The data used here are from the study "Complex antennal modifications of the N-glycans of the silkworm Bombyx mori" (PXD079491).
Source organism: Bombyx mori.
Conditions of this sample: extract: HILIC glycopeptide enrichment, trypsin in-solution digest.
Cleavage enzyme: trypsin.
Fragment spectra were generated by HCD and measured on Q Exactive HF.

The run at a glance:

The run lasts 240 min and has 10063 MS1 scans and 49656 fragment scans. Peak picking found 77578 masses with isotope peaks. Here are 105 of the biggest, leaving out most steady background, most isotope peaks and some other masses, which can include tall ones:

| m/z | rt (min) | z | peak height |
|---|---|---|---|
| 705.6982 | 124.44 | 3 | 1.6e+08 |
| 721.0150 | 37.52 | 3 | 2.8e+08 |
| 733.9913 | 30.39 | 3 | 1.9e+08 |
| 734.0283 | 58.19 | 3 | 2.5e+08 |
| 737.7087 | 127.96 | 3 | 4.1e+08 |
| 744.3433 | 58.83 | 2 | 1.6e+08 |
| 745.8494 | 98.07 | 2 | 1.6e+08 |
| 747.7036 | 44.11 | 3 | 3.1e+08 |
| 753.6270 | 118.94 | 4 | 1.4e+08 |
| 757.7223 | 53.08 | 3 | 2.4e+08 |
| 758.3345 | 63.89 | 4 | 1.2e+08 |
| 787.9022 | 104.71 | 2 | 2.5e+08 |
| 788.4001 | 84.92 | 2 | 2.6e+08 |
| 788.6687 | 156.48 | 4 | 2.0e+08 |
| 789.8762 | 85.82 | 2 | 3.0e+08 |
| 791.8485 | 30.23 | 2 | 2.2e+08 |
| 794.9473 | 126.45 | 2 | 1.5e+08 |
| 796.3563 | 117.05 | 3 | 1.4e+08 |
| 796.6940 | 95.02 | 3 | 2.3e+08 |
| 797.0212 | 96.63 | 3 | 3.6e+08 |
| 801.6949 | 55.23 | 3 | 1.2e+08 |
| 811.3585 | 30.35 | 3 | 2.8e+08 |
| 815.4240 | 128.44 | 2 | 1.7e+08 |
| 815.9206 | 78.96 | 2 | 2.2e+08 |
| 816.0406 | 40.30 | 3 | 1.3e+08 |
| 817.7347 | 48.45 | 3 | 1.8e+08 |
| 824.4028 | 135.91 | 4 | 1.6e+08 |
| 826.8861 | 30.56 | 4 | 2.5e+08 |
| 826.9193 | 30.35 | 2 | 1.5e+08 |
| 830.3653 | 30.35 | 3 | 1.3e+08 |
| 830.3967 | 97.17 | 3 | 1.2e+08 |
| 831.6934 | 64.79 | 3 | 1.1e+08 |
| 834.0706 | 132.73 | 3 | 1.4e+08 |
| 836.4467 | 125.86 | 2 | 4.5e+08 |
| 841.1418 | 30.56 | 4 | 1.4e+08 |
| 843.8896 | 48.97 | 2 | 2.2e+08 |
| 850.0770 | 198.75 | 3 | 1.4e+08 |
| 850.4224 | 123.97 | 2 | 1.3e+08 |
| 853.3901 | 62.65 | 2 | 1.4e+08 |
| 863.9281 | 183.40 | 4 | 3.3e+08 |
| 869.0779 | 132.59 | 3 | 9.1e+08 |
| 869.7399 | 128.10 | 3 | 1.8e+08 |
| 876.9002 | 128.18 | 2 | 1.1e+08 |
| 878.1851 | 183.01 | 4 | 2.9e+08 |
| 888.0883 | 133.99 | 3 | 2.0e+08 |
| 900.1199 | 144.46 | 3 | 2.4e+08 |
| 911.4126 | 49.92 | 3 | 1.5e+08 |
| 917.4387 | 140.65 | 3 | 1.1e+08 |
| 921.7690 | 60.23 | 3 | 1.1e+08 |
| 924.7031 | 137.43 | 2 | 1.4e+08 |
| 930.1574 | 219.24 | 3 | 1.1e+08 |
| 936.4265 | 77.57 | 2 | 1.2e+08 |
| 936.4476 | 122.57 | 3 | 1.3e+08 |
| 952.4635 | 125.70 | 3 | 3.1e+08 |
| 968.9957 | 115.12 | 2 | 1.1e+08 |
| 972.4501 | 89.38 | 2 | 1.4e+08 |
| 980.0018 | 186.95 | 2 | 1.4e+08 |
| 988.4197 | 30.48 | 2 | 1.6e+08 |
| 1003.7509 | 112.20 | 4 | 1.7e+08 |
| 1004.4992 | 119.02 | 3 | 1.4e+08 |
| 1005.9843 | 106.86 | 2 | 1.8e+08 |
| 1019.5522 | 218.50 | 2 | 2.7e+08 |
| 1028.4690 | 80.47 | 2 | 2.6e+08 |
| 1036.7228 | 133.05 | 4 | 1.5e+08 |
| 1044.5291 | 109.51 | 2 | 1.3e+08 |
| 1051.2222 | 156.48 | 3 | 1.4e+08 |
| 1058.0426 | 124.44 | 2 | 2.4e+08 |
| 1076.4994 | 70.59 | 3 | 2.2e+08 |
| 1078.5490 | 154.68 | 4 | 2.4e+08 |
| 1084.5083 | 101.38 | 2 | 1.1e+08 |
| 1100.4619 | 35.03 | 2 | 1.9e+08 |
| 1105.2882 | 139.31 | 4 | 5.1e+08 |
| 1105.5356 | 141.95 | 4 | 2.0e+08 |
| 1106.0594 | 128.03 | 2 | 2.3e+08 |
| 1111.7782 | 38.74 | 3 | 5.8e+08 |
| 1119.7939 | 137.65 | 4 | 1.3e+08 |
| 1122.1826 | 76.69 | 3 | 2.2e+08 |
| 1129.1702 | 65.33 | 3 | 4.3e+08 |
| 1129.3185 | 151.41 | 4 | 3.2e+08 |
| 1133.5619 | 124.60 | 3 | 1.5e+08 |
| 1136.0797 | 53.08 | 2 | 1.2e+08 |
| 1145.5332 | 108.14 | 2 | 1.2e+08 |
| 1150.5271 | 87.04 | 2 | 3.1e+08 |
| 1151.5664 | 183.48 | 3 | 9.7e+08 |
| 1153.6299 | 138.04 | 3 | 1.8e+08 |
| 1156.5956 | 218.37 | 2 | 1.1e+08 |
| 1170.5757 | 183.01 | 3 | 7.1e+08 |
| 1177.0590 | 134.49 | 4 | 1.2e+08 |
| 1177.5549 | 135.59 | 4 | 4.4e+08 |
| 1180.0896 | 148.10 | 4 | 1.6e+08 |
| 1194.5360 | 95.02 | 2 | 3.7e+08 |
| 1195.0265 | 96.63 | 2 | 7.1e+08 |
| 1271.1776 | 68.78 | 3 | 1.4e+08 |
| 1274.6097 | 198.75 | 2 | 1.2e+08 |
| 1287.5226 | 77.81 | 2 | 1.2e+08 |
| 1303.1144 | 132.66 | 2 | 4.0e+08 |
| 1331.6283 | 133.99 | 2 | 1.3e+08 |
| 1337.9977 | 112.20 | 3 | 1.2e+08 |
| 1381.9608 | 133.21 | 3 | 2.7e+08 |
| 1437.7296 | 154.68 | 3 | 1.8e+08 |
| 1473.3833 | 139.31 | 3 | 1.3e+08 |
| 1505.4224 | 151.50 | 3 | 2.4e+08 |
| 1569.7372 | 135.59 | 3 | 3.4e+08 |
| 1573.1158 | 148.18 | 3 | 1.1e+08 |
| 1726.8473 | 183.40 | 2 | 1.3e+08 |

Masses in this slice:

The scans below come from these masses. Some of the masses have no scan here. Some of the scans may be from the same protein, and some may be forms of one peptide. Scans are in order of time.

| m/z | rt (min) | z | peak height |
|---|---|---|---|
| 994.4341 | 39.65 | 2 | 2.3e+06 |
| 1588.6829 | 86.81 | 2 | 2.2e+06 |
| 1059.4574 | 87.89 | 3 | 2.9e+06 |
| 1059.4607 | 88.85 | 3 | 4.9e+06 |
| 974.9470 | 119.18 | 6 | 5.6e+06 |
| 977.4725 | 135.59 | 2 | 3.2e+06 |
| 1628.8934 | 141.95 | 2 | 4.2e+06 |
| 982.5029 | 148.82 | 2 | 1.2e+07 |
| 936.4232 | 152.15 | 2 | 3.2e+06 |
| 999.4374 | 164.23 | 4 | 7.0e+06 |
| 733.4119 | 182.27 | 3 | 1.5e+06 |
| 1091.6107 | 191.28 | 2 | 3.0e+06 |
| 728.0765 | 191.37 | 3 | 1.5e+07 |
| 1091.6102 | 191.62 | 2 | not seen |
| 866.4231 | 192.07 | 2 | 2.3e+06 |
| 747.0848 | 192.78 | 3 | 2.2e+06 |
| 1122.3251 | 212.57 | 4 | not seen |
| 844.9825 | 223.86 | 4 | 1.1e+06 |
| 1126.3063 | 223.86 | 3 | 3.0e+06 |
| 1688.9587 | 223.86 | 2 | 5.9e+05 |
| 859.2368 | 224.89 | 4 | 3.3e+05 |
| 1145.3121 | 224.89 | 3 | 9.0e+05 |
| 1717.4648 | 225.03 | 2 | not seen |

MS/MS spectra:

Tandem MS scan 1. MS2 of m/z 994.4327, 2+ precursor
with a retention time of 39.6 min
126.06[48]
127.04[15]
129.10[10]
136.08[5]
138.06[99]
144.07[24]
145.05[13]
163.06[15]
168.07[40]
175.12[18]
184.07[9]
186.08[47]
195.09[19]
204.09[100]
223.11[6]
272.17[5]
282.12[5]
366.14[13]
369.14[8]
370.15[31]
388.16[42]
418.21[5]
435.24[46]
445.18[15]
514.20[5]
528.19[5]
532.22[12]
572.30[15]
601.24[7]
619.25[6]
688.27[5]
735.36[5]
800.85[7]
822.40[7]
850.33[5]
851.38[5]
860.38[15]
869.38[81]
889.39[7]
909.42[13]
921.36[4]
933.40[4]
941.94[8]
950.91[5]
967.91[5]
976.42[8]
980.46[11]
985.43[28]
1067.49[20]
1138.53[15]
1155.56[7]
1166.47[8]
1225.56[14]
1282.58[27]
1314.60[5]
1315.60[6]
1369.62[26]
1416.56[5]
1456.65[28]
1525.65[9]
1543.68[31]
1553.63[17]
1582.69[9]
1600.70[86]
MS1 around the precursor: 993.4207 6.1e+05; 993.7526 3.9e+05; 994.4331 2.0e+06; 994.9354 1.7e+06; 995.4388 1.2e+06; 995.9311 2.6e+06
Peak assignments: 175.12 y1 | 435.24 y3 | 572.30 y4 | 735.36 y5 | 822.40 y6 | 909.42 y7 | 980.46 y8 | 1067.49 y9 | 1138.53 y10 | 1225.56 y11 | 1282.58 y12 | 1369.62 y13 | 1456.65 y14 | 1543.68 y15 | 1600.70 y16 | 800.85 y16(2+) | 869.38 y17(2+) | 950.91 y18(2+) | 388.16 b3 | 445.18 b4 | 532.22 b5 | 619.25 b6 | 850.33 b9 | 1166.47 b13 | 1416.56 b15 | 1553.63 b16 | 418.21 y3-NH3 | 1582.69 y16-H2O | 860.38 y17-H2O(2+) | 370.15 b3-H2O | 514.20 b5-H2O | 601.24 b6-H2O | 688.27 b7-H2O | 223.11 a2 | 985.43 parent-H2O(2+) | 195.09 HG internal | 282.12 HGS internal | 136.08 immonium Y
Candidate peptides: {"SYHGSSSGSASASSYHPYR": "confident"}
From: RRM domain-containing protein (100127018, A0A8R2HPR6)

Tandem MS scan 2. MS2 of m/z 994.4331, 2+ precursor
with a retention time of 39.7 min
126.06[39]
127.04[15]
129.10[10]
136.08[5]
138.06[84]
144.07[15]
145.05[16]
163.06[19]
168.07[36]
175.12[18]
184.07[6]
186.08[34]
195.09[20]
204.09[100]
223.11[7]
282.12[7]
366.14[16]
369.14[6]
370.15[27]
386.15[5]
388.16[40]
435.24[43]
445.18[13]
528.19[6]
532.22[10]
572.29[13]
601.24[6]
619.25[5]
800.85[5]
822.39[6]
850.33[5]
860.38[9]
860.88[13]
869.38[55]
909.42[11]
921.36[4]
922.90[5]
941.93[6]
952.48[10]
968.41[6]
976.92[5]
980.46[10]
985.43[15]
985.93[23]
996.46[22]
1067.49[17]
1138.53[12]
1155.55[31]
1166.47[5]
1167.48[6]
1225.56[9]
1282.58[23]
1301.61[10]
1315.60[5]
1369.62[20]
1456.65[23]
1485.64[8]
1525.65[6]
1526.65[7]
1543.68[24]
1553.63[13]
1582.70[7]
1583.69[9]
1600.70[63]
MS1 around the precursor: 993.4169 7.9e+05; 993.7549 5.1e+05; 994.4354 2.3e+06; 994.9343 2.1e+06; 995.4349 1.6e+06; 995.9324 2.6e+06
Same precursor as scan 1 and at about the same time. Recurring here: that scan's y11, y12, y13, y14, y15, y16, y16(2+) and y17(2+).
Peak assignments: 175.12 y1 | 435.24 y3 | 572.29 y4 | 822.39 y6 | 909.42 y7 | 980.46 y8 | 1067.49 y9 | 1138.53 y10 | 1225.56 y11 | 1282.58 y12 | 1369.62 y13 | 1456.65 y14 | 1543.68 y15 | 1600.70 y16 | 800.85 y16(2+) | 869.38 y17(2+) | 388.16 b3 | 445.18 b4 | 532.22 b5 | 619.25 b6 | 850.33 b9 | 1166.47 b13 | 1553.63 b16 | 1526.65 y15-NH3 | 1582.70 y16-H2O | 860.38 y17-H2O(2+) | 860.88 y17-NH3(2+) | 370.15 b3-H2O | 601.24 b6-H2O | 223.11 a2 | 985.43 parent-H2O(2+) | 195.09 HG internal | 282.12 HGS internal | 136.08 immonium Y | 985.93 parent-H2O(2+) iso1 | 1583.69 y16-H2O iso1
Candidate peptides: {"SYHGSSSGSASASSYHPYR": "confident"}
From: RRM domain-containing protein (100127018, A0A8R2HPR6)

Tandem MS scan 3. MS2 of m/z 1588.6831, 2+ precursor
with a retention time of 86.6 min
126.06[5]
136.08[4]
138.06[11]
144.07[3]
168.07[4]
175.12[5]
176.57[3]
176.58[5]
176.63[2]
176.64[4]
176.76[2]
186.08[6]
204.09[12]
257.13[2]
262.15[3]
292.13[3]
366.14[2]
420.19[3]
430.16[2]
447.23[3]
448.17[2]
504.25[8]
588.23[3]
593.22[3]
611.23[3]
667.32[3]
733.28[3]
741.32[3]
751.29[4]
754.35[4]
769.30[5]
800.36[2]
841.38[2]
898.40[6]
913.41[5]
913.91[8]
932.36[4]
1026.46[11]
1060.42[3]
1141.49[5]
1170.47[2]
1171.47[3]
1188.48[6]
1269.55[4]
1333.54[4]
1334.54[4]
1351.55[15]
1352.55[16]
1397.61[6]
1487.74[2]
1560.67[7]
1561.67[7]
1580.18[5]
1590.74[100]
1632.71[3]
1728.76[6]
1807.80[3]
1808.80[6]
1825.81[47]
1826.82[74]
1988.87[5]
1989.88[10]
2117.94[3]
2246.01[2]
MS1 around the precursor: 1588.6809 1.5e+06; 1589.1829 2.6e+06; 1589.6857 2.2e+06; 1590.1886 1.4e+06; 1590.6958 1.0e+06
Peak assignments: 175.12 y1 | 262.15 y2 | 447.23 y5 | 504.25 y6 | 667.32 y7 | 754.35 y8 | 841.38 y9 | 898.40 y10 | 1026.46 y11 | 1141.49 y12 | 1269.55 y13 | 1397.61 y14 | 1560.67 y15 | 1728.76 y17 | 1825.81 y18 | 913.41 y18(2+) | 1988.87 y19 | 448.17 b5 | 611.23 b6 | 769.30 b8 | 932.36 b9 | 1060.42 b10 | 1188.48 b11 | 1351.55 b12 | 1807.80 y18-H2O | 1808.80 y18-NH3 | 430.16 b5-H2O | 593.22 b6-H2O | 751.29 b8-H2O | 1170.47 b11-H2O | 1333.54 b12-H2O | 1580.18 parent-NH3(2+) | 257.13 QQ internal | 292.13 YQ internal | 420.19 YQQ internal | 136.08 immonium Y | 913.91 y18(2+) iso1 | 1171.47 b11-H2O iso1 | 1334.54 b12-H2O iso1 | 1352.55 b12 iso1 | 1561.67 y15 iso1 | 1826.82 y18 iso1 | 1989.88 y19 iso1
Candidate peptides: {"SSSADYSAYQQYPPAYQQDQGSSYGGGASR": "confident"}
From: RRM domain-containing protein (100127018, A0A8R2HPR6)

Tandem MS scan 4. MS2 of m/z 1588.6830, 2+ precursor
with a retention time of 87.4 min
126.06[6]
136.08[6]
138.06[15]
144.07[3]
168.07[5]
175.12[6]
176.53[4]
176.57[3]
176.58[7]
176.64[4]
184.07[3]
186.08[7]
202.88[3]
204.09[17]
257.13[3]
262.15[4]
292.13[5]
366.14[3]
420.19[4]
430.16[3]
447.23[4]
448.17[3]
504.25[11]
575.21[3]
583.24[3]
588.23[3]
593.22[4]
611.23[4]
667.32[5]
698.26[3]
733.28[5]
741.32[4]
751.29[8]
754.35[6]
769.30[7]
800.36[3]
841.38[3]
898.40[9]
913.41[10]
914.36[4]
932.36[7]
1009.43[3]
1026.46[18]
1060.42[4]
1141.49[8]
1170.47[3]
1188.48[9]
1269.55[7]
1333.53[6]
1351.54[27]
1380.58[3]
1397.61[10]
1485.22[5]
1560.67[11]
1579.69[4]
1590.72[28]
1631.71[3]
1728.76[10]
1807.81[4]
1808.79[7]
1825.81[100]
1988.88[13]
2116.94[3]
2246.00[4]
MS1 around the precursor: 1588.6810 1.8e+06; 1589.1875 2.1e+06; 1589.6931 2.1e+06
The same precursor as scan 3. Shared peaks include that scan's y12, y13, y14, y15, y17, y18, y18(2+) and y19.
Peak assignments: 175.12 y1 | 262.15 y2 | 447.23 y5 | 504.25 y6 | 667.32 y7 | 754.35 y8 | 841.38 y9 | 898.40 y10 | 1026.46 y11 | 1141.49 y12 | 1269.55 y13 | 1397.61 y14 | 1560.67 y15 | 1631.71 y16 | 1728.76 y17 | 1825.81 y18 | 913.41 y18(2+) | 1988.88 y19 | 2116.94 y20 | 448.17 b5 | 611.23 b6 | 698.26 b7 | 769.30 b8 | 932.36 b9 | 1060.42 b10 | 1188.48 b11 | 1351.54 b12 | 1009.43 y11-NH3 | 1380.58 y14-NH3 | 1807.81 y18-H2O | 1808.79 y18-NH3 | 430.16 b5-H2O | 593.22 b6-H2O | 751.29 b8-H2O | 914.36 b9-H2O | 1170.47 b11-H2O | 1333.53 b12-H2O | 1579.69 parent-H2O(2+) | 257.13 QQ internal | 292.13 YQ internal | 420.19 YQQ internal | 136.08 immonium Y
Candidate peptides: {"SSSADYSAYQQYPPAYQQDQGSSYGGGASR": "confident"}
From: RRM domain-containing protein (100127018, A0A8R2HPR6)

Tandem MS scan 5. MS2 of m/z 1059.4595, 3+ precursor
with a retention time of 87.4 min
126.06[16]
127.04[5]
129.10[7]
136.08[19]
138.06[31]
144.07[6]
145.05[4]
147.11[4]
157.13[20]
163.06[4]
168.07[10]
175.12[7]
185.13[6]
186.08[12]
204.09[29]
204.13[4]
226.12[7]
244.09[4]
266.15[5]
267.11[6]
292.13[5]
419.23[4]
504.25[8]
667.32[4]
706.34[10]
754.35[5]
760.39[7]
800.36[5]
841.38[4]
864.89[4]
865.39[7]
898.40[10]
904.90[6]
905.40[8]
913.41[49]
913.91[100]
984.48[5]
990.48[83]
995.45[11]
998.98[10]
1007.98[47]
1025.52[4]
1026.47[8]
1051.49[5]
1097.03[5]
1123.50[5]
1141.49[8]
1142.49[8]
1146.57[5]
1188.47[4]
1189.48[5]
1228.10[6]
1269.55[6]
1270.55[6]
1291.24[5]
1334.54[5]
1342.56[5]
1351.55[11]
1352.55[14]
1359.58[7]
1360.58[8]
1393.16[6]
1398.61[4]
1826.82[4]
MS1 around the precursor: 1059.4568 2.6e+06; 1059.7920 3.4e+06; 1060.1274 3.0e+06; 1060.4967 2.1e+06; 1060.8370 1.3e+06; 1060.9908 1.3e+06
Same neutral mass as scan 3, in a different charge state. The peaks in common include that scan's y7, y8, y9, y10, y11, y12, y13 and y18(2+).
Peak assignments: 175.12 y1 | 504.25 y6 | 667.32 y7 | 754.35 y8 | 841.38 y9 | 898.40 y10 | 1026.47 y11 | 1141.49 y12 | 1269.55 y13 | 864.89 y17(2+) | 913.41 y18(2+) | 1188.47 b11 | 1351.55 b12 | 904.90 y18-NH3(2+) | 244.09 b3-H2O | 266.15 PPA internal | 136.08 immonium Y | 865.39 y17(2+) iso1 | 905.40 y18-NH3(2+) iso1 | 913.91 y18(2+) iso1 | 1142.49 y12 iso1 | 1189.48 b11 iso1 | 1270.55 y13 iso1 | 1352.55 b12 iso1
Candidate peptides: {"SSSADYSAYQQYPPAYQQDQGSSYGGGASR": "probable"}
From: RRM domain-containing protein (100127018, A0A8R2HPR6)

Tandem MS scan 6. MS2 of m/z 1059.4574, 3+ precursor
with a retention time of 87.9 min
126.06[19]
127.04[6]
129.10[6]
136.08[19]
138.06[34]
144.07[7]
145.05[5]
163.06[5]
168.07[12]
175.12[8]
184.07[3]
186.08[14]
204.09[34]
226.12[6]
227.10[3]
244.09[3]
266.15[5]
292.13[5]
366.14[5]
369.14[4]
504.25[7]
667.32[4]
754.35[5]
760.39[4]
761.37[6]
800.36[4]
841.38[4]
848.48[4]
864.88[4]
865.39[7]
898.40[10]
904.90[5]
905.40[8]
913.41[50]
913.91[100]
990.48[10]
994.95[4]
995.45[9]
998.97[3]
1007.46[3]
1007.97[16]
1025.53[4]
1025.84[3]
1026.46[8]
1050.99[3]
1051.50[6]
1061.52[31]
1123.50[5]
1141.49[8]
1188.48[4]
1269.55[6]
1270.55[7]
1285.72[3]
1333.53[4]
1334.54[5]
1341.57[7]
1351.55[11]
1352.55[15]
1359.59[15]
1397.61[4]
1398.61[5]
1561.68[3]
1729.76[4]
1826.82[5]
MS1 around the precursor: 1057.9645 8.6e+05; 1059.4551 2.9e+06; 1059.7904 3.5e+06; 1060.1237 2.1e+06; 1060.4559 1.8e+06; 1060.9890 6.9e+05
Same neutral mass as scan 4, in a different charge state. Recurring here: that scan's y8, y9, y10, y11, y12, y13, y14 and y18(2+).
Peak assignments: 175.12 y1 | 504.25 y6 | 667.32 y7 | 754.35 y8 | 841.38 y9 | 898.40 y10 | 1026.46 y11 | 1141.49 y12 | 1269.55 y13 | 1397.61 y14 | 864.88 y17(2+) | 913.41 y18(2+) | 994.95 y19(2+) | 1188.48 b11 | 1351.55 b12 | 904.90 y18-NH3(2+) | 244.09 b3-H2O | 1333.53 b12-H2O | 266.15 PPA internal | 136.08 immonium Y | 865.39 y17(2+) iso1 | 905.40 y18-NH3(2+) iso1 | 913.91 y18(2+) iso1 | 1270.55 y13 iso1 | 1334.54 b12-H2O iso1 | 1352.55 b12 iso1 | 1398.61 y14 iso1
Candidate peptides: {"SSSADYSAYQQYPPAYQQDQGSSYGGGASR": "probable"}
From: RRM domain-containing protein (100127018, A0A8R2HPR6)

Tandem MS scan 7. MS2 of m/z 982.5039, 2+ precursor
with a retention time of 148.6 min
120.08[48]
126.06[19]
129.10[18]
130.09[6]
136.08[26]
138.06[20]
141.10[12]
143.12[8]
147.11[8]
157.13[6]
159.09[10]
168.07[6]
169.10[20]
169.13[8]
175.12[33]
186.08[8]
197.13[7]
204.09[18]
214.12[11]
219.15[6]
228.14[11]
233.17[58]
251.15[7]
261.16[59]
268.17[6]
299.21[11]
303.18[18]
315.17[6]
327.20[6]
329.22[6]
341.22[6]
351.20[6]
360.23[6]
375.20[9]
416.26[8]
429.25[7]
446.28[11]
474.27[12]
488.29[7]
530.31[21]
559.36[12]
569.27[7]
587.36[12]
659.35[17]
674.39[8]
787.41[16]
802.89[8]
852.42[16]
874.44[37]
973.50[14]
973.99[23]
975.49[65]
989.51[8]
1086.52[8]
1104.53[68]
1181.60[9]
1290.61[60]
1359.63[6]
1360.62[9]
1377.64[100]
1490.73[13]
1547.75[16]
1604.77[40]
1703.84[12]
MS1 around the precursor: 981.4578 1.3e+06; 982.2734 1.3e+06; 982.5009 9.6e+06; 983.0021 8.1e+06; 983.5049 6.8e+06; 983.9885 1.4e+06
Peak assignments: 175.12 y1 | 303.18 y2 | 416.26 y3 | 530.31 y4 | 659.35 y5 | 787.41 y6 | 874.44 y7 | 975.49 y8 | 1104.53 y9 | 1290.61 y10 | 1377.64 y11 | 1490.73 y12 | 1547.75 y13 | 1604.77 y14 | 802.89 y14(2+) | 1703.84 y15 | 852.42 y15(2+) | 261.16 b2 | 360.23 b3 | 474.27 b5 | 587.36 b6 | 674.39 b7 | 989.51 b9 | 1086.52 y9-H2O | 1359.63 y11-H2O | 1360.62 y11-NH3 | 233.17 a2 | 446.28 a5 | 559.36 a6 | 973.50 parent-H2O(2+) | 973.99 parent-NH3(2+) | 214.12 VGG internal | 228.14 NL internal | 315.17 GGLS internal | 327.20 VGGL internal | 120.08 immonium F | 159.09 immonium W
Candidate peptides: {"LFVGGLSWETSQENLQR": "confident"}
From: RRM domain-containing protein (100127018, A0A8R2HPR6)

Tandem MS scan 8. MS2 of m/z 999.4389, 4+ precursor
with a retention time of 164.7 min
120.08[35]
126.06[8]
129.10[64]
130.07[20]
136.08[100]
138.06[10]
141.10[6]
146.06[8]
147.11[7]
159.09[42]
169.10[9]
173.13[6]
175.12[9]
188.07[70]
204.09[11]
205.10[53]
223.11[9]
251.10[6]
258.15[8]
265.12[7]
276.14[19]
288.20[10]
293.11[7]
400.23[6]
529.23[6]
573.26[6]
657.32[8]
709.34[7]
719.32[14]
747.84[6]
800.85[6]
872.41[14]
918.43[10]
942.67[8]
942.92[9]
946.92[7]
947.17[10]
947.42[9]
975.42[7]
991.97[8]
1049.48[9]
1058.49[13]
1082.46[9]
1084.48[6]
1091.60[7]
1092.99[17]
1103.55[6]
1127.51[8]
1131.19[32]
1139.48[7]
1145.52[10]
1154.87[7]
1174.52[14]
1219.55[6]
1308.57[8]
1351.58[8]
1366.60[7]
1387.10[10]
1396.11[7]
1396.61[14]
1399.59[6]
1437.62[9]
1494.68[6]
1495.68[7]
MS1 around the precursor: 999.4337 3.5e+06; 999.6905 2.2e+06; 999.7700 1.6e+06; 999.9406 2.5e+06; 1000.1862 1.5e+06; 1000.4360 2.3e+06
Peak assignments: 258.15 b3 | 709.34 b6 | 872.41 b7 | 1058.49 b8 | 1145.52 b9 | 573.26 b9(2+) | 1308.57 b10 | 1437.62 b11 | 719.32 b11(2+) | 800.85 b12(2+) | 975.42 b15(2+) | 1127.51 b9-H2O | 173.13 a2 | 120.08 immonium F | 136.08 immonium Y | 159.09 immonium W
Candidate peptides: {"SIGHQWYWSYEYSDFNNIEFDSYMIPSNEMKN": "probable"}
From: Cytochrome c oxidase subunit 2 (COII, Q9MID9)

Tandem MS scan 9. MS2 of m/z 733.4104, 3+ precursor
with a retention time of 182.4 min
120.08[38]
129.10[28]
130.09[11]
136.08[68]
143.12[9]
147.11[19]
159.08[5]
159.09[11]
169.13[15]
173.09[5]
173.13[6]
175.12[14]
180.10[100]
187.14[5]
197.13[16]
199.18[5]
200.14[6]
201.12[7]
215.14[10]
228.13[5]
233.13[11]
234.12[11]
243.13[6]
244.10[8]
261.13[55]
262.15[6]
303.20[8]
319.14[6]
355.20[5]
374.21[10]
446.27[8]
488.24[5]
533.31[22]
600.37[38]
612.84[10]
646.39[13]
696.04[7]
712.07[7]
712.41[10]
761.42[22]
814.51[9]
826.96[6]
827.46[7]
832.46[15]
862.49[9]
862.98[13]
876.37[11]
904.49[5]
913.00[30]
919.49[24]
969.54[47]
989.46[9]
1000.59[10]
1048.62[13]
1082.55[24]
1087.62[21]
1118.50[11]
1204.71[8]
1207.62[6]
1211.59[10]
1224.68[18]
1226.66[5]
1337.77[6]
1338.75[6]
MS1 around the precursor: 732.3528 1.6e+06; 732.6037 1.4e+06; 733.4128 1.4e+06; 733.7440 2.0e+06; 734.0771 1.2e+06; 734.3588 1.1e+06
Peak assignments: 147.11 y1 | 303.20 y3 | 600.37 y6 | 814.51 y8 | 1000.59 y9 | 1087.62 y10 | 1224.68 y11 | 612.84 y11(2+) | 1337.77 y12 | 826.96 y15(2+) | 913.00 y17(2+) | 969.54 y18(2+) | 261.13 b2 | 374.21 b3 | 129.10 y1-H2O | 130.09 y1-NH3 | 904.49 y17-NH3(2+) | 197.13 b2-CH4SO | 233.13 a2 | 712.07 parent-CH4SO(3+) | 355.20 PSLG internal | 159.09 immonium W | 712.41 parent-CH4SO(3+) iso1 | 827.46 y15(2+) iso1
Candidate peptides: {"IM[+15.9949]ITATDVIHSWTIPSLGVK": "confident"}
From: Cytochrome c oxidase subunit 2 (COII, Q9MID9)

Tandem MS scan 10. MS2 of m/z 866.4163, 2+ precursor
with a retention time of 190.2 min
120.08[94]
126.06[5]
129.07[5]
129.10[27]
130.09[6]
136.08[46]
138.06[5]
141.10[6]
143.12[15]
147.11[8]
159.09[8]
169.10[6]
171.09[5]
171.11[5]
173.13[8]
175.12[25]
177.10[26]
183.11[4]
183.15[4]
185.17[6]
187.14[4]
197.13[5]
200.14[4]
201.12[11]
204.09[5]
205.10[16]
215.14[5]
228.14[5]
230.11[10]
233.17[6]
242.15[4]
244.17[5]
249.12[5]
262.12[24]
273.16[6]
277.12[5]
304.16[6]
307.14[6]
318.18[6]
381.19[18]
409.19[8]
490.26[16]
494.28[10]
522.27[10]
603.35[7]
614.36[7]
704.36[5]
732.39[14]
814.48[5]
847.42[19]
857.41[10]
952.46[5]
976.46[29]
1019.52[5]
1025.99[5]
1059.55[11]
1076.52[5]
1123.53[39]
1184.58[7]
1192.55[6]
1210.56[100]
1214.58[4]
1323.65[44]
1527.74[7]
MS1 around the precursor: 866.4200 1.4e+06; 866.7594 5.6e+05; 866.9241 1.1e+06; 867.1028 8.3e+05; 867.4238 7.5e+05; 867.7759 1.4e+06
Peak assignments: 175.12 y1 | 304.16 y2 | 490.26 y4 | 603.35 y5 | 732.39 y6 | 847.42 y7 | 976.46 y8 | 1123.53 y9 | 1210.56 y10 | 1323.65 y11 | 1527.74 y13 | 205.10 b2 | 262.12 b3 | 409.19 b4 | 522.27 b5 | 1192.55 y10-H2O | 177.10 a2 | 381.19 a4 | 494.28 a5 | 857.41 parent-H2O(2+) | 173.13 LS-CO internal | 183.11 LS-H2O internal | 201.12 LS internal | 249.12 FE-CO internal | 277.12 FE internal | 318.18 GFL internal | 120.08 immonium F
Candidate peptides: {"GFGFLSFEDEISVER": "confident"}
From: RRM domain-containing protein (100127018, A0A8R2HPR6)

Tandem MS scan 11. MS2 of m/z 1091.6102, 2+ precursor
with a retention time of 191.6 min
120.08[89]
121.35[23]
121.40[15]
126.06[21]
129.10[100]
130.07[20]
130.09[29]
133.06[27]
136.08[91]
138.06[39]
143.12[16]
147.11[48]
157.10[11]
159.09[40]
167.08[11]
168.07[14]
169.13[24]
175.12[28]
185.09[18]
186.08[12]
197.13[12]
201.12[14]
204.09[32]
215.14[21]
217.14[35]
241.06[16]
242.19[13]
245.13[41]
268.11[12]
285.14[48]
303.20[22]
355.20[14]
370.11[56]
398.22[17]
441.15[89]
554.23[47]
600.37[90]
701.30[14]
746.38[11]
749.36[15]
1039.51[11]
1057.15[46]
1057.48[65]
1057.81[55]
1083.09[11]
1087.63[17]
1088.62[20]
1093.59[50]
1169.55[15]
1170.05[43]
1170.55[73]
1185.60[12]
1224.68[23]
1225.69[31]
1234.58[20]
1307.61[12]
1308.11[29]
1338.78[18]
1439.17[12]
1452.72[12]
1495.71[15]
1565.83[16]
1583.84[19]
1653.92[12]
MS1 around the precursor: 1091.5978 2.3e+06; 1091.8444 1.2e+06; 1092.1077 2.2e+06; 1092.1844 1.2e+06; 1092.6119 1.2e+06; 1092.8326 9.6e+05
Relative to scan 9, the neutral mass is about 16.00 Da lighter. Shared peaks include that scan's y1, y3, y6 and y11.
Peak assignments: 147.11 y1 | 303.20 y3 | 600.37 y6 | 1224.68 y11 | 245.13 b2 | 746.38 b7 | 129.10 y1-H2O | 130.09 y1-NH3 | 217.14 a2 | 1083.09 parent-NH3(2+) | 159.09 immonium W | 1225.69 y11 iso1
Candidate peptides: {"IMITATDVIHSWTIPSLGVK": "probable"}
From: Cytochrome c oxidase subunit 2 (COII, Q9MID9)

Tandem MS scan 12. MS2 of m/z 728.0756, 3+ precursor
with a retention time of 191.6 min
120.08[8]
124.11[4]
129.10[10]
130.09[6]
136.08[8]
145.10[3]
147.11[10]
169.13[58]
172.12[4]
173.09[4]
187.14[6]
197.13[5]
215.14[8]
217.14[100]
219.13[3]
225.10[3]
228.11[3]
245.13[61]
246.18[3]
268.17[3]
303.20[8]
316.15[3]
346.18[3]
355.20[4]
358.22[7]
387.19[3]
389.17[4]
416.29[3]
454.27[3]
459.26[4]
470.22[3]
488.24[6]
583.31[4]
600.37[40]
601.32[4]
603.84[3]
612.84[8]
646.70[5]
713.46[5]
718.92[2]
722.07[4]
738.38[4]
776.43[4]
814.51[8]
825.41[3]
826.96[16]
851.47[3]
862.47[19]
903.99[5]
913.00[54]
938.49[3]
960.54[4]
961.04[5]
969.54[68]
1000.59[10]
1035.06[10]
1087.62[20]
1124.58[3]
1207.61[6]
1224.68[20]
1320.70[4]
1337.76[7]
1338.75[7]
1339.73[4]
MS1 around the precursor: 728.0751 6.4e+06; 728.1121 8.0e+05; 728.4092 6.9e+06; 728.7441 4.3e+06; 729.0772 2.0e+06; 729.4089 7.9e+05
Same neutral mass as scan 11, at another charge and at about the same time. Shared peaks include that scan's b2, y1, y3, y6 and y11.
Peak assignments: 147.11 y1 | 246.18 y2 | 303.20 y3 | 416.29 y4 | 600.37 y6 | 713.46 y7 | 814.51 y8 | 1000.59 y9 | 1087.62 y10 | 1224.68 y11 | 612.84 y11(2+) | 1337.76 y12 | 718.92 y13(2+) | 776.43 y14(2+) | 826.96 y15(2+) | 862.47 y16(2+) | 913.00 y17(2+) | 969.54 y18(2+) | 646.70 y18(3+) | 1035.06 y19(2+) | 245.13 b2 | 358.22 b3 | 459.26 b4 | 129.10 y1-H2O | 130.09 y1-NH3 | 603.84 y11-H2O(2+) | 903.99 y17-H2O(2+) | 960.54 y18-H2O(2+) | 961.04 y18-NH3(2+) | 217.14 a2 | 722.07 parent-H2O(3+) | 145.10 TA-CO internal | 173.09 TA internal | 187.14 IT-CO internal | 197.13 IT-H2O internal | 215.14 IT internal | 225.10 HS internal | 316.15 TDV internal | 346.18 MIT internal | 355.20 PSLG internal | 387.19 ATDV internal | 389.17 TATD internal | 454.27 PSLGV internal
Candidate peptides: {"IMITATDVIHSWTIPSLGVK": "confident"}
From: Cytochrome c oxidase subunit 2 (COII, Q9MID9)

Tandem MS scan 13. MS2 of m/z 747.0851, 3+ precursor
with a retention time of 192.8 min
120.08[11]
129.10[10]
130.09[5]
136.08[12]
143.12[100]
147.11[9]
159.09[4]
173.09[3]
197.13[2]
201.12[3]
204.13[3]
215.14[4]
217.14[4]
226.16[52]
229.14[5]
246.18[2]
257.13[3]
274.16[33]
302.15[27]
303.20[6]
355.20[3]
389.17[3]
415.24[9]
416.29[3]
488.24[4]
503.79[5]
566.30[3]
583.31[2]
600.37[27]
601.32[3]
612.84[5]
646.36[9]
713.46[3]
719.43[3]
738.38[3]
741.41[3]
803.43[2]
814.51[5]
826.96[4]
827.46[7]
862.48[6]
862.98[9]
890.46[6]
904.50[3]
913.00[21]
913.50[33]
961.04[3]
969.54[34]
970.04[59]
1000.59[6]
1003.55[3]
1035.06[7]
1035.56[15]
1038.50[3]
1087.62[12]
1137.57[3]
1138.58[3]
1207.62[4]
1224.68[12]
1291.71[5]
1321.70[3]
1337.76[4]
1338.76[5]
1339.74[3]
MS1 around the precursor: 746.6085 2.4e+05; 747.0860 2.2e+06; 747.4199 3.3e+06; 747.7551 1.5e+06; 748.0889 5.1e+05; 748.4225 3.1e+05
Relative to scan 11, the neutral mass is about 57.03 Da heavier. Recurring here: that scan's y1, y3, y6 and y11. Moved by the same mass: that scan's b2 to 302.15.
Peak assignments: 147.11 y1 | 246.18 y2 | 303.20 y3 | 416.29 y4 | 600.37 y6 | 713.46 y7 | 814.51 y8 | 1000.59 y9 | 1087.62 y10 | 1224.68 y11 | 612.84 y11(2+) | 1337.76 y12 | 826.96 y15(2+) | 862.48 y16(2+) | 913.00 y17(2+) | 969.54 y18(2+) | 1035.06 y19(2+) | 302.15 b2 | 415.24 b3 | 129.10 y1-H2O | 130.09 y1-NH3 | 143.12 a1 | 274.16 a2 | 173.09 TA internal | 197.13 IT-H2O internal | 201.12 SL internal | 215.14 IT internal | 355.20 PSLG internal | 389.17 TATD internal | 159.09 immonium W | 827.46 y15(2+) iso1 | 862.98 y16(2+) iso1 | 913.50 y17(2+) iso1 | 970.04 y18(2+) iso1 | 1035.56 y19(2+) iso1 | 1338.76 y12 iso1
Candidate peptides: {"[+57.0215]-IMITATDVIHSWTIPSLGVK": "probable"}
From: Cytochrome c oxidase subunit 2 (COII, Q9MID9)

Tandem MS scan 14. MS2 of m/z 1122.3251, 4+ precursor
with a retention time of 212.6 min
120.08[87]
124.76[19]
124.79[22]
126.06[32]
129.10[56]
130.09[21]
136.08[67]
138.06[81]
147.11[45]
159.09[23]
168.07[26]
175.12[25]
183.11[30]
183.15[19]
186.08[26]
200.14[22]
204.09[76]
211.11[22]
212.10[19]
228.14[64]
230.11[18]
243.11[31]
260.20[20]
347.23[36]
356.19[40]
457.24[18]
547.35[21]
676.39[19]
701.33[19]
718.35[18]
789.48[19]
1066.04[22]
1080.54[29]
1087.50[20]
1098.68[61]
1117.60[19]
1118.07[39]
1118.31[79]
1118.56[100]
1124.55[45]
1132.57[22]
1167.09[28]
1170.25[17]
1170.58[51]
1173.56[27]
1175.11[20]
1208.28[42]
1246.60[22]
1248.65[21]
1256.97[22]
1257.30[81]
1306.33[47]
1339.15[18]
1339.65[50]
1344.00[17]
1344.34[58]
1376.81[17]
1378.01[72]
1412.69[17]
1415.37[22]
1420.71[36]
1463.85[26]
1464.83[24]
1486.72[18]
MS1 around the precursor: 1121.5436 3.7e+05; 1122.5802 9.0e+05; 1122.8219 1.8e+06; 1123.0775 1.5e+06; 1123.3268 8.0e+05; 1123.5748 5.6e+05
Peak assignments: 147.11 y1 | 260.20 y2 | 347.23 y3 | 547.35 y5 | 676.39 y6 | 789.48 y7 | 1098.68 y10 | 1246.60 y22(2+) | 1339.15 y24(2+) | 1412.69 y25(2+) | 1170.25 y31(3+) | 1256.97 y33(3+) | 1344.00 y35(3+) | 228.14 b2 | 356.19 b3 | 457.24 b4 | 718.35 b6 | 1248.65 b10 | 129.10 y1-H2O | 130.09 y1-NH3 | 211.11 b2-NH3 | 701.33 b6-NH3 | 200.14 a2 | 1118.07 parent-NH3(4+) | 243.11 GAN internal | 120.08 immonium F | 1118.31 parent-NH3(4+) iso1 | 1118.56 parent-NH3(4+) iso2 | 1170.58 y31(3+) iso1 | 1257.30 y33(3+) iso1 | 1339.65 y24(2+) iso1 | 1344.34 y35(3+) iso1
Candidate peptides: {"LNQTNFFINRPGIFFGQC[+57.0215]SEIC[+57.0215]GANHSFMPIVIESISIK": "probable"}
From: Cytochrome c oxidase subunit 2 (COII, Q9MID9)

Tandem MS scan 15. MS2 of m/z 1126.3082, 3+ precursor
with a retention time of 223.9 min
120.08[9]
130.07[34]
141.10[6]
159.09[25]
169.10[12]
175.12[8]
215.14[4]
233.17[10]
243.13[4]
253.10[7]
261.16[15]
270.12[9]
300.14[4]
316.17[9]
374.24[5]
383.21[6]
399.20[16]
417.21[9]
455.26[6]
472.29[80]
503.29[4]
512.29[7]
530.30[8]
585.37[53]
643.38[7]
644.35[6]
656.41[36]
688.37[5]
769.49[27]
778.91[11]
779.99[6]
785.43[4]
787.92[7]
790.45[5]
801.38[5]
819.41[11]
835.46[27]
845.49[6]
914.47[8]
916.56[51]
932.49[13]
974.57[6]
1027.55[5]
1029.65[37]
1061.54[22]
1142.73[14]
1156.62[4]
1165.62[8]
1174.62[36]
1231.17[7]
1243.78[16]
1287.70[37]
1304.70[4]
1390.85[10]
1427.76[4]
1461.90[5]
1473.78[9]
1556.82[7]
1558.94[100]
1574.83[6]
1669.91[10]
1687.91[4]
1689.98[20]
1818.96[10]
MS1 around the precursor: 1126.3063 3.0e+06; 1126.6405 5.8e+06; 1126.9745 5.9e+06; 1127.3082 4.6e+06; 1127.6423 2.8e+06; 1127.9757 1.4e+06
Peak assignments: 175.12 y1 | 472.29 y4 | 585.37 y5 | 656.41 y6 | 769.49 y7 | 916.56 y8 | 1029.65 y9 | 1142.73 y10 | 1243.78 y11 | 1390.85 y12 | 1461.90 y13 | 1558.94 y14 | 1689.98 y15 | 845.49 y15(2+) | 261.16 b2 | 374.24 b3 | 503.29 b4 | 688.37 b6 | 819.41 b7 | 932.49 b8 | 1061.54 b9 | 1174.62 b10 | 1287.70 b11 | 1473.78 b12 | 1574.83 b13 | 1687.91 b14 | 1818.96 b15 | 455.26 y4-NH3 | 1156.62 b10-H2O | 1556.82 b13-H2O | 1669.91 b14-H2O | 233.17 a2 | 141.10 PA-CO internal | 169.10 PA internal | 215.14 TI internal | 243.13 LE internal | 300.14 MPA internal | 316.17 PAF internal | 417.21 PAFT internal | 530.30 PAFTL internal | 643.38 PAFTLI internal | 120.08 immonium F | 159.09 immonium W
Candidate peptides: {"FLLEGQMIELIWTIMPAFTLIFIALPSLR": "confident"}
From: Cytochrome c oxidase subunit 2 (COII, Q9MID9)

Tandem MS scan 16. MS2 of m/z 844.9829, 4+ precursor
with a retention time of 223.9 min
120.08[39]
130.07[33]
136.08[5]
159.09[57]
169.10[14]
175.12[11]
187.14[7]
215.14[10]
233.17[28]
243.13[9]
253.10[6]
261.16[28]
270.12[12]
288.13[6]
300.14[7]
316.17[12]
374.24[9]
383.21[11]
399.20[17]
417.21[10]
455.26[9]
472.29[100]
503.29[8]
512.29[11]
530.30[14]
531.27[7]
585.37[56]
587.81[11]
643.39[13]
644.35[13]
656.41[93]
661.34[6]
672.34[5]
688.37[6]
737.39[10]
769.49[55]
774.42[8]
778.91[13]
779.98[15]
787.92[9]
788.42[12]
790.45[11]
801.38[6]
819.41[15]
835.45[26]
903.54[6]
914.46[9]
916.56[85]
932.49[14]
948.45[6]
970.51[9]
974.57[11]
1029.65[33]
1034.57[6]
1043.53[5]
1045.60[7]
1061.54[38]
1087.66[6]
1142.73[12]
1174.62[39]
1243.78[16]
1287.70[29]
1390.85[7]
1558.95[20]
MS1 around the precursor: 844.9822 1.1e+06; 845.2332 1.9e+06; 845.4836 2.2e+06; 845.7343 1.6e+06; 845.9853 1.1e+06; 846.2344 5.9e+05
The same neutral mass as scan 15, at another charge and at about the same time. The peaks in common include scan 15's y6, y7, y8, y9, y10, y11, y12 and y14.
Peak assignments: 175.12 y1 | 472.29 y4 | 585.37 y5 | 656.41 y6 | 769.49 y7 | 916.56 y8 | 1029.65 y9 | 1142.73 y10 | 1243.78 y11 | 1390.85 y12 | 1558.95 y14 | 779.98 y14(2+) | 1045.60 y18(2+) | 261.16 b2 | 374.24 b3 | 503.29 b4 | 688.37 b6 | 819.41 b7 | 932.49 b8 | 1061.54 b9 | 1174.62 b10 | 1287.70 b11 | 455.26 y4-NH3 | 1043.53 b9-H2O | 233.17 a2 | 169.10 PA internal | 187.14 TI-CO internal | 215.14 TI internal | 243.13 LE internal | 270.12 WT-H2O internal | 288.13 WT internal | 300.14 MPA internal | 316.17 PAF internal | 417.21 PAFT internal | 530.30 PAFTL internal | 643.39 PAFTLI internal | 120.08 immonium F | 159.09 immonium W
Candidate peptides: {"FLLEGQMIELIWTIMPAFTLIFIALPSLR": "confident"}
From: Cytochrome c oxidase subunit 2 (COII, Q9MID9)

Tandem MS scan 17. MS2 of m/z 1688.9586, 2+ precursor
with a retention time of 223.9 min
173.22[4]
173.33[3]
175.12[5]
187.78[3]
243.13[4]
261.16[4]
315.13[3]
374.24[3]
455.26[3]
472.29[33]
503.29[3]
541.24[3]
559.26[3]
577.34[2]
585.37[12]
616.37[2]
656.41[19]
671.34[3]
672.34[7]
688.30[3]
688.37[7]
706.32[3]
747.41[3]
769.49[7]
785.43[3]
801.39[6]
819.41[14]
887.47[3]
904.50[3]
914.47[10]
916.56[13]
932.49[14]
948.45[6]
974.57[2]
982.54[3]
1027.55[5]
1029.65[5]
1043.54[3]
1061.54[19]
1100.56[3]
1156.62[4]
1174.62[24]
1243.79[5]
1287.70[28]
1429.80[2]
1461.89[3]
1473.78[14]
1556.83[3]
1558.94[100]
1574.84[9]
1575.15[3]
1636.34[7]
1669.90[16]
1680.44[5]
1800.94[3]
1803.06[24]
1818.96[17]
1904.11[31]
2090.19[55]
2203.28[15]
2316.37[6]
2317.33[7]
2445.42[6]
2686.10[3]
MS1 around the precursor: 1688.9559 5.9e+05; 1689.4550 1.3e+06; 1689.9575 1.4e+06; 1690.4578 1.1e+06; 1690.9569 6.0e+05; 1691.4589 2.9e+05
The same neutral mass as scan 15, in a different charge state and at about the same time. Recurring here: that scan's y4, y5, y6, y7, y8, y9, y13 and y14.
Peak assignments: 175.12 y1 | 472.29 y4 | 585.37 y5 | 656.41 y6 | 769.49 y7 | 916.56 y8 | 1029.65 y9 | 1461.89 y13 | 1558.94 y14 | 1803.06 y16 | 1904.11 y17 | 2090.19 y18 | 2203.28 y19 | 2316.37 y20 | 2445.42 y21 | 261.16 b2 | 374.24 b3 | 503.29 b4 | 688.37 b6 | 819.41 b7 | 932.49 b8 | 1061.54 b9 | 1174.62 b10 | 1287.70 b11 | 1473.78 b12 | 1574.84 b13 | 1818.96 b15 | 455.26 y4-NH3 | 671.34 b6-NH3 | 1556.83 b13-H2O | 1669.90 b14-H2O | 1800.94 b15-H2O | 904.50 a8 | 1680.44 parent-NH3(2+) | 243.13 LE internal | 315.13 EGQ internal
Candidate peptides: {"FLLEGQMIELIWTIMPAFTLIFIALPSLR": "confident"}
From: Cytochrome c oxidase subunit 2 (COII, Q9MID9)

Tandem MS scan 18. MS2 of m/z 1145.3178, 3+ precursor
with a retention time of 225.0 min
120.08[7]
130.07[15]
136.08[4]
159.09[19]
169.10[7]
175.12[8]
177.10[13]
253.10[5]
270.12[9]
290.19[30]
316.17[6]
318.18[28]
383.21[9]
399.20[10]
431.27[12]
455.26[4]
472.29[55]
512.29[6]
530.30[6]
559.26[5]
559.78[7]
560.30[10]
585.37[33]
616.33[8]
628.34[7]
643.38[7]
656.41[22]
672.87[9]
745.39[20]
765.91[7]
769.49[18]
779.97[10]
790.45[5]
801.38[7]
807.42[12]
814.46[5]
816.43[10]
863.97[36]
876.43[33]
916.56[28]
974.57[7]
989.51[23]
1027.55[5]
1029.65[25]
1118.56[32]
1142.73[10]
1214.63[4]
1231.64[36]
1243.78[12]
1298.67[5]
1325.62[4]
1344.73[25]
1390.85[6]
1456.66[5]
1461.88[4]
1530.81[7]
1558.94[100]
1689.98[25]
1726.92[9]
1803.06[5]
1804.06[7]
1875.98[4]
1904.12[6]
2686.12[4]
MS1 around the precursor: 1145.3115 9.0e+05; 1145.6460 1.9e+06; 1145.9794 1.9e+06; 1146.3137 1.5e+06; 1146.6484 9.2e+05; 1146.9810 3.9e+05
Peak assignments: 175.12 y1 | 472.29 y4 | 585.37 y5 | 656.41 y6 | 769.49 y7 | 916.56 y8 | 1029.65 y9 | 1142.73 y10 | 1243.78 y11 | 1390.85 y12 | 1461.88 y13 | 1558.94 y14 | 779.97 y14(2+) | 1689.98 y15 | 1803.06 y16 | 1904.12 y17 | 318.18 b2 | 431.27 b3 | 560.30 b4 | 745.39 b6 | 876.43 b7 | 989.51 b8 | 1118.56 b9 | 1231.64 b10 | 1344.73 b11 | 1530.81 b12 | 1875.98 b15 | 455.26 y4-NH3 | 1726.92 b14-H2O | 177.10 a1 | 290.19 a2 | 169.10 PA internal | 316.17 PAF internal | 530.30 PAFTL internal | 643.38 PAFTLI internal | 120.08 immonium F | 159.09 immonium W | 1804.06 y16 iso1
Candidate peptides: {"[+57.0215]-FLLEGQMIELIWTIMPAFTLIFIALPSLR": "possible"}
From: Cytochrome c oxidase subunit 2 (COII, Q9MID9), if the peptide is right

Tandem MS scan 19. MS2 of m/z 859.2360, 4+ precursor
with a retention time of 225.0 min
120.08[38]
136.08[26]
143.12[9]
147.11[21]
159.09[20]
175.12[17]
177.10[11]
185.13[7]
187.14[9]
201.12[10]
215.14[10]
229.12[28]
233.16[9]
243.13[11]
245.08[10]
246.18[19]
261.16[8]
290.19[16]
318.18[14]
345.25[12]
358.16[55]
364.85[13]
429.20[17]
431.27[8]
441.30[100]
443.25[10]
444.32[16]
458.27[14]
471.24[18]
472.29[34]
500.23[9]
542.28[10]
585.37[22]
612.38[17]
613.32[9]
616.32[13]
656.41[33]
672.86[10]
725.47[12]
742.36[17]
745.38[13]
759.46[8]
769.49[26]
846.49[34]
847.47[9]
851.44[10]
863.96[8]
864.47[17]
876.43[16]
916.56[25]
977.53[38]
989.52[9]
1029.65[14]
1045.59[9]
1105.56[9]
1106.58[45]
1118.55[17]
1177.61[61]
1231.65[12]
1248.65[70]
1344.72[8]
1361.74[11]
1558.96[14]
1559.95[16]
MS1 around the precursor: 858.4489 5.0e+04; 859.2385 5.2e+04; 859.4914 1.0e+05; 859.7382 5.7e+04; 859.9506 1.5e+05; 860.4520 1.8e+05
Compared with scan 15, this peptide measures about 57.01 Da heavier. Shared peaks include that scan's y1, y4, y5, y6, y7, y8, y9 and y14. Moved by the same mass: that scan's b2 to 318.18, b3 to 431.27, b6 to 745.38, b7 to 876.43, b8 to 989.52.
Peak assignments: 175.12 y1 | 472.29 y4 | 585.37 y5 | 656.41 y6 | 769.49 y7 | 916.56 y8 | 1029.65 y9 | 1558.96 y14 | 1045.59 y18(2+) | 318.18 b2 | 431.27 b3 | 745.38 b6 | 876.43 b7 | 989.52 b8 | 1118.55 b9 | 1231.65 b10 | 1344.72 b11 | 177.10 a1 | 290.19 a2 | 120.08 immonium F | 159.09 immonium W | 1559.95 y14 iso1
Candidate peptides: {"[+57.0215]-FLLEGQMIELIWTIMPAFTLIFIALPSLR": "possible"}
From: Cytochrome c oxidase subunit 2 (COII, Q9MID9), if the peptide is right

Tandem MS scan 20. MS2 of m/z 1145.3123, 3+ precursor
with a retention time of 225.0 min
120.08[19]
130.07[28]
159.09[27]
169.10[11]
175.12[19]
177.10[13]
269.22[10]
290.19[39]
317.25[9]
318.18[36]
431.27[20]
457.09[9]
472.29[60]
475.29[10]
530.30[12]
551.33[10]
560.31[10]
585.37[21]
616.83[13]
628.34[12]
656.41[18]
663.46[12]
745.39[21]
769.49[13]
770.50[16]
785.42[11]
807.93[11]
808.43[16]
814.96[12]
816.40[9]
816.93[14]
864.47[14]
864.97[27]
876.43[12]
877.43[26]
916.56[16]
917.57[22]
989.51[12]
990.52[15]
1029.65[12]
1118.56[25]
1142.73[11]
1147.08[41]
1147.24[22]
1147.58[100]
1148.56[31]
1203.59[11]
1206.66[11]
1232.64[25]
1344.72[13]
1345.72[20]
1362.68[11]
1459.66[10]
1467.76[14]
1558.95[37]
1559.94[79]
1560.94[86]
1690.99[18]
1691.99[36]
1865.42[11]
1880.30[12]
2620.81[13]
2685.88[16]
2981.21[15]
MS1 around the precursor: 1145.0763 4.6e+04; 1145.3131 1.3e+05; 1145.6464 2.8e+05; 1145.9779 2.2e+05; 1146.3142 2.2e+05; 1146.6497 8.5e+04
Compared with scan 15, this peptide measures about 57.01 Da heavier. Shared peaks include scan 15's y4, y5, y6, y7, y8, y9, y10 and y14. Moved by the same mass: scan 15's b3 to 431.27, b4 to 560.31, b6 to 745.39, b7 to 876.43, b8 to 989.51.
Peak assignments: 175.12 y1 | 472.29 y4 | 585.37 y5 | 656.41 y6 | 769.49 y7 | 916.56 y8 | 1029.65 y9 | 1142.73 y10 | 1558.95 y14 | 318.18 b2 | 431.27 b3 | 560.31 b4 | 745.39 b6 | 876.43 b7 | 989.51 b8 | 1118.56 b9 | 1344.72 b11 | 177.10 a1 | 290.19 a2 | 475.29 FTLI internal | 530.30 PAFTL internal | 120.08 immonium F | 159.09 immonium W | 990.52 b8 iso1 | 1345.72 b11 iso1
Candidate peptides: {"[+57.0215]-FLLEGQMIELIWTIMPAFTLIFIALPSLR": "likely"}
From: Cytochrome c oxidase subunit 2 (COII, Q9MID9), if the peptide is right

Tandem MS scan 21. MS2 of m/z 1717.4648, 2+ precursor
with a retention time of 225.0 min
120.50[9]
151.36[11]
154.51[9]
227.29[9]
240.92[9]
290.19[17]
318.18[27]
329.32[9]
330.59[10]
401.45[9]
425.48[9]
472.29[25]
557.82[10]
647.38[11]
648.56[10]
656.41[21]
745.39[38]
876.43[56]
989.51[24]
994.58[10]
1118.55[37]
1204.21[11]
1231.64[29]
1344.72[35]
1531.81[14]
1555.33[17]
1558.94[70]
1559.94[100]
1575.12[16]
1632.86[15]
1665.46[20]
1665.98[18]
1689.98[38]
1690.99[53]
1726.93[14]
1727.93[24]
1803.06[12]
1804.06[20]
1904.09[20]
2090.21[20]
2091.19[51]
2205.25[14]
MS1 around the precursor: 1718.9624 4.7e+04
Peak assignments: 472.29 y4 | 656.41 y6 | 1558.94 y14 | 1689.98 y15 | 1803.06 y16 | 318.18 b2 | 745.39 b6 | 876.43 b7 | 989.51 b8 | 1118.55 b9 | 1231.64 b10 | 1344.72 b11 | 1726.93 b14-H2O | 290.19 a2 | 1559.94 y14 iso1 | 1690.99 y15 iso1 | 1727.93 b14-H2O iso1 | 1804.06 y16 iso1
Candidate peptides: {"[+57.0215]-FLLEGQMIELIWTIMPAFTLIFIALPSLR": "possible"}
From: Cytochrome c oxidase subunit 2 (COII, Q9MID9), if the peptide is right

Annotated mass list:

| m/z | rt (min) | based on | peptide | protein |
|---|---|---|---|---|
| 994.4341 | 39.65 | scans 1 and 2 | SYHGSSSGSASASSYHPYR | RRM domain-containing protein (A0A8R2HPR6) |
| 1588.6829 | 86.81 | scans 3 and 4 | SSSADYSAYQQYPPAYQQDQGSSYGGGASR | RRM domain-containing protein (A0A8R2HPR6) |
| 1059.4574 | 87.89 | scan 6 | SSSADYSAYQQYPPAYQQDQGSSYGGGASR | RRM domain-containing protein (A0A8R2HPR6) |
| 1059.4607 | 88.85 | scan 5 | SSSADYSAYQQYPPAYQQDQGSSYGGGASR | RRM domain-containing protein (A0A8R2HPR6) |
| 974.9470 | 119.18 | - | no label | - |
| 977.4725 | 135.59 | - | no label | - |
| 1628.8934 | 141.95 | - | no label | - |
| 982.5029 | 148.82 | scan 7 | LFVGGLSWETSQENLQR | RRM domain-containing protein (A0A8R2HPR6) |
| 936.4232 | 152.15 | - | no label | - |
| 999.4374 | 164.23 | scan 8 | SIGHQWYWSYEYSDFNNIEFDSYMIPSNEMKN | COII |
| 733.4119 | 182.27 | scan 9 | IM[+15.9949]ITATDVIHSWTIPSLGVK | COII |
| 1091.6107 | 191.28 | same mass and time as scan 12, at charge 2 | IMITATDVIHSWTIPSLGVK | COII |
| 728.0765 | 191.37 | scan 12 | IMITATDVIHSWTIPSLGVK | COII |
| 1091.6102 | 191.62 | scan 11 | IMITATDVIHSWTIPSLGVK | COII |
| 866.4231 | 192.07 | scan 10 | GFGFLSFEDEISVER | RRM domain-containing protein (A0A8R2HPR6) |
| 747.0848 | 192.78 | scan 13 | [+57.0215]-IMITATDVIHSWTIPSLGVK | COII |
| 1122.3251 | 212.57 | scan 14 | LNQTNFFINRPGIFFGQC[+57.0215]SEIC[+57.0215]GANHSFMPIVIESISIK | COII |
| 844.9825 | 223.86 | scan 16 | FLLEGQMIELIWTIMPAFTLIFIALPSLR | COII |
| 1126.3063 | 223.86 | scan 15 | FLLEGQMIELIWTIMPAFTLIFIALPSLR | COII |
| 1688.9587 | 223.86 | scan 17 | FLLEGQMIELIWTIMPAFTLIFIALPSLR | COII |
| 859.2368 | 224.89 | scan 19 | [+57.0215]-FLLEGQMIELIWTIMPAFTLIFIALPSLR (uncertain) | COII, if the peptide is right |
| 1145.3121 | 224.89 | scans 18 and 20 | [+57.0215]-FLLEGQMIELIWTIMPAFTLIFIALPSLR (uncertain) | COII, if the peptide is right |
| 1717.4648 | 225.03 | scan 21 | [+57.0215]-FLLEGQMIELIWTIMPAFTLIFIALPSLR (only a guess) | COII, if the peptide is right |

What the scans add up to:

- Scans 1, 2, 3, 4, 5, 6, 7 and 10: 4 peptides of RRM domain-containing protein (100127018, A0A8R2HPR6). These scans cover residues 15-31, 145-159, 379-408 and 496-514 of its 515 residues.
- Scans 8, 9, 11, 12, 13, 14, 15, 16 and 17: 4 peptides of Cytochrome c oxidase subunit 2 (COII, Q9MID9). These scans cover residues 54-82, 99-130, 152-171 and 179-217 of its 227 residues. Scans 18, 19, 20 and 21 may belong here too.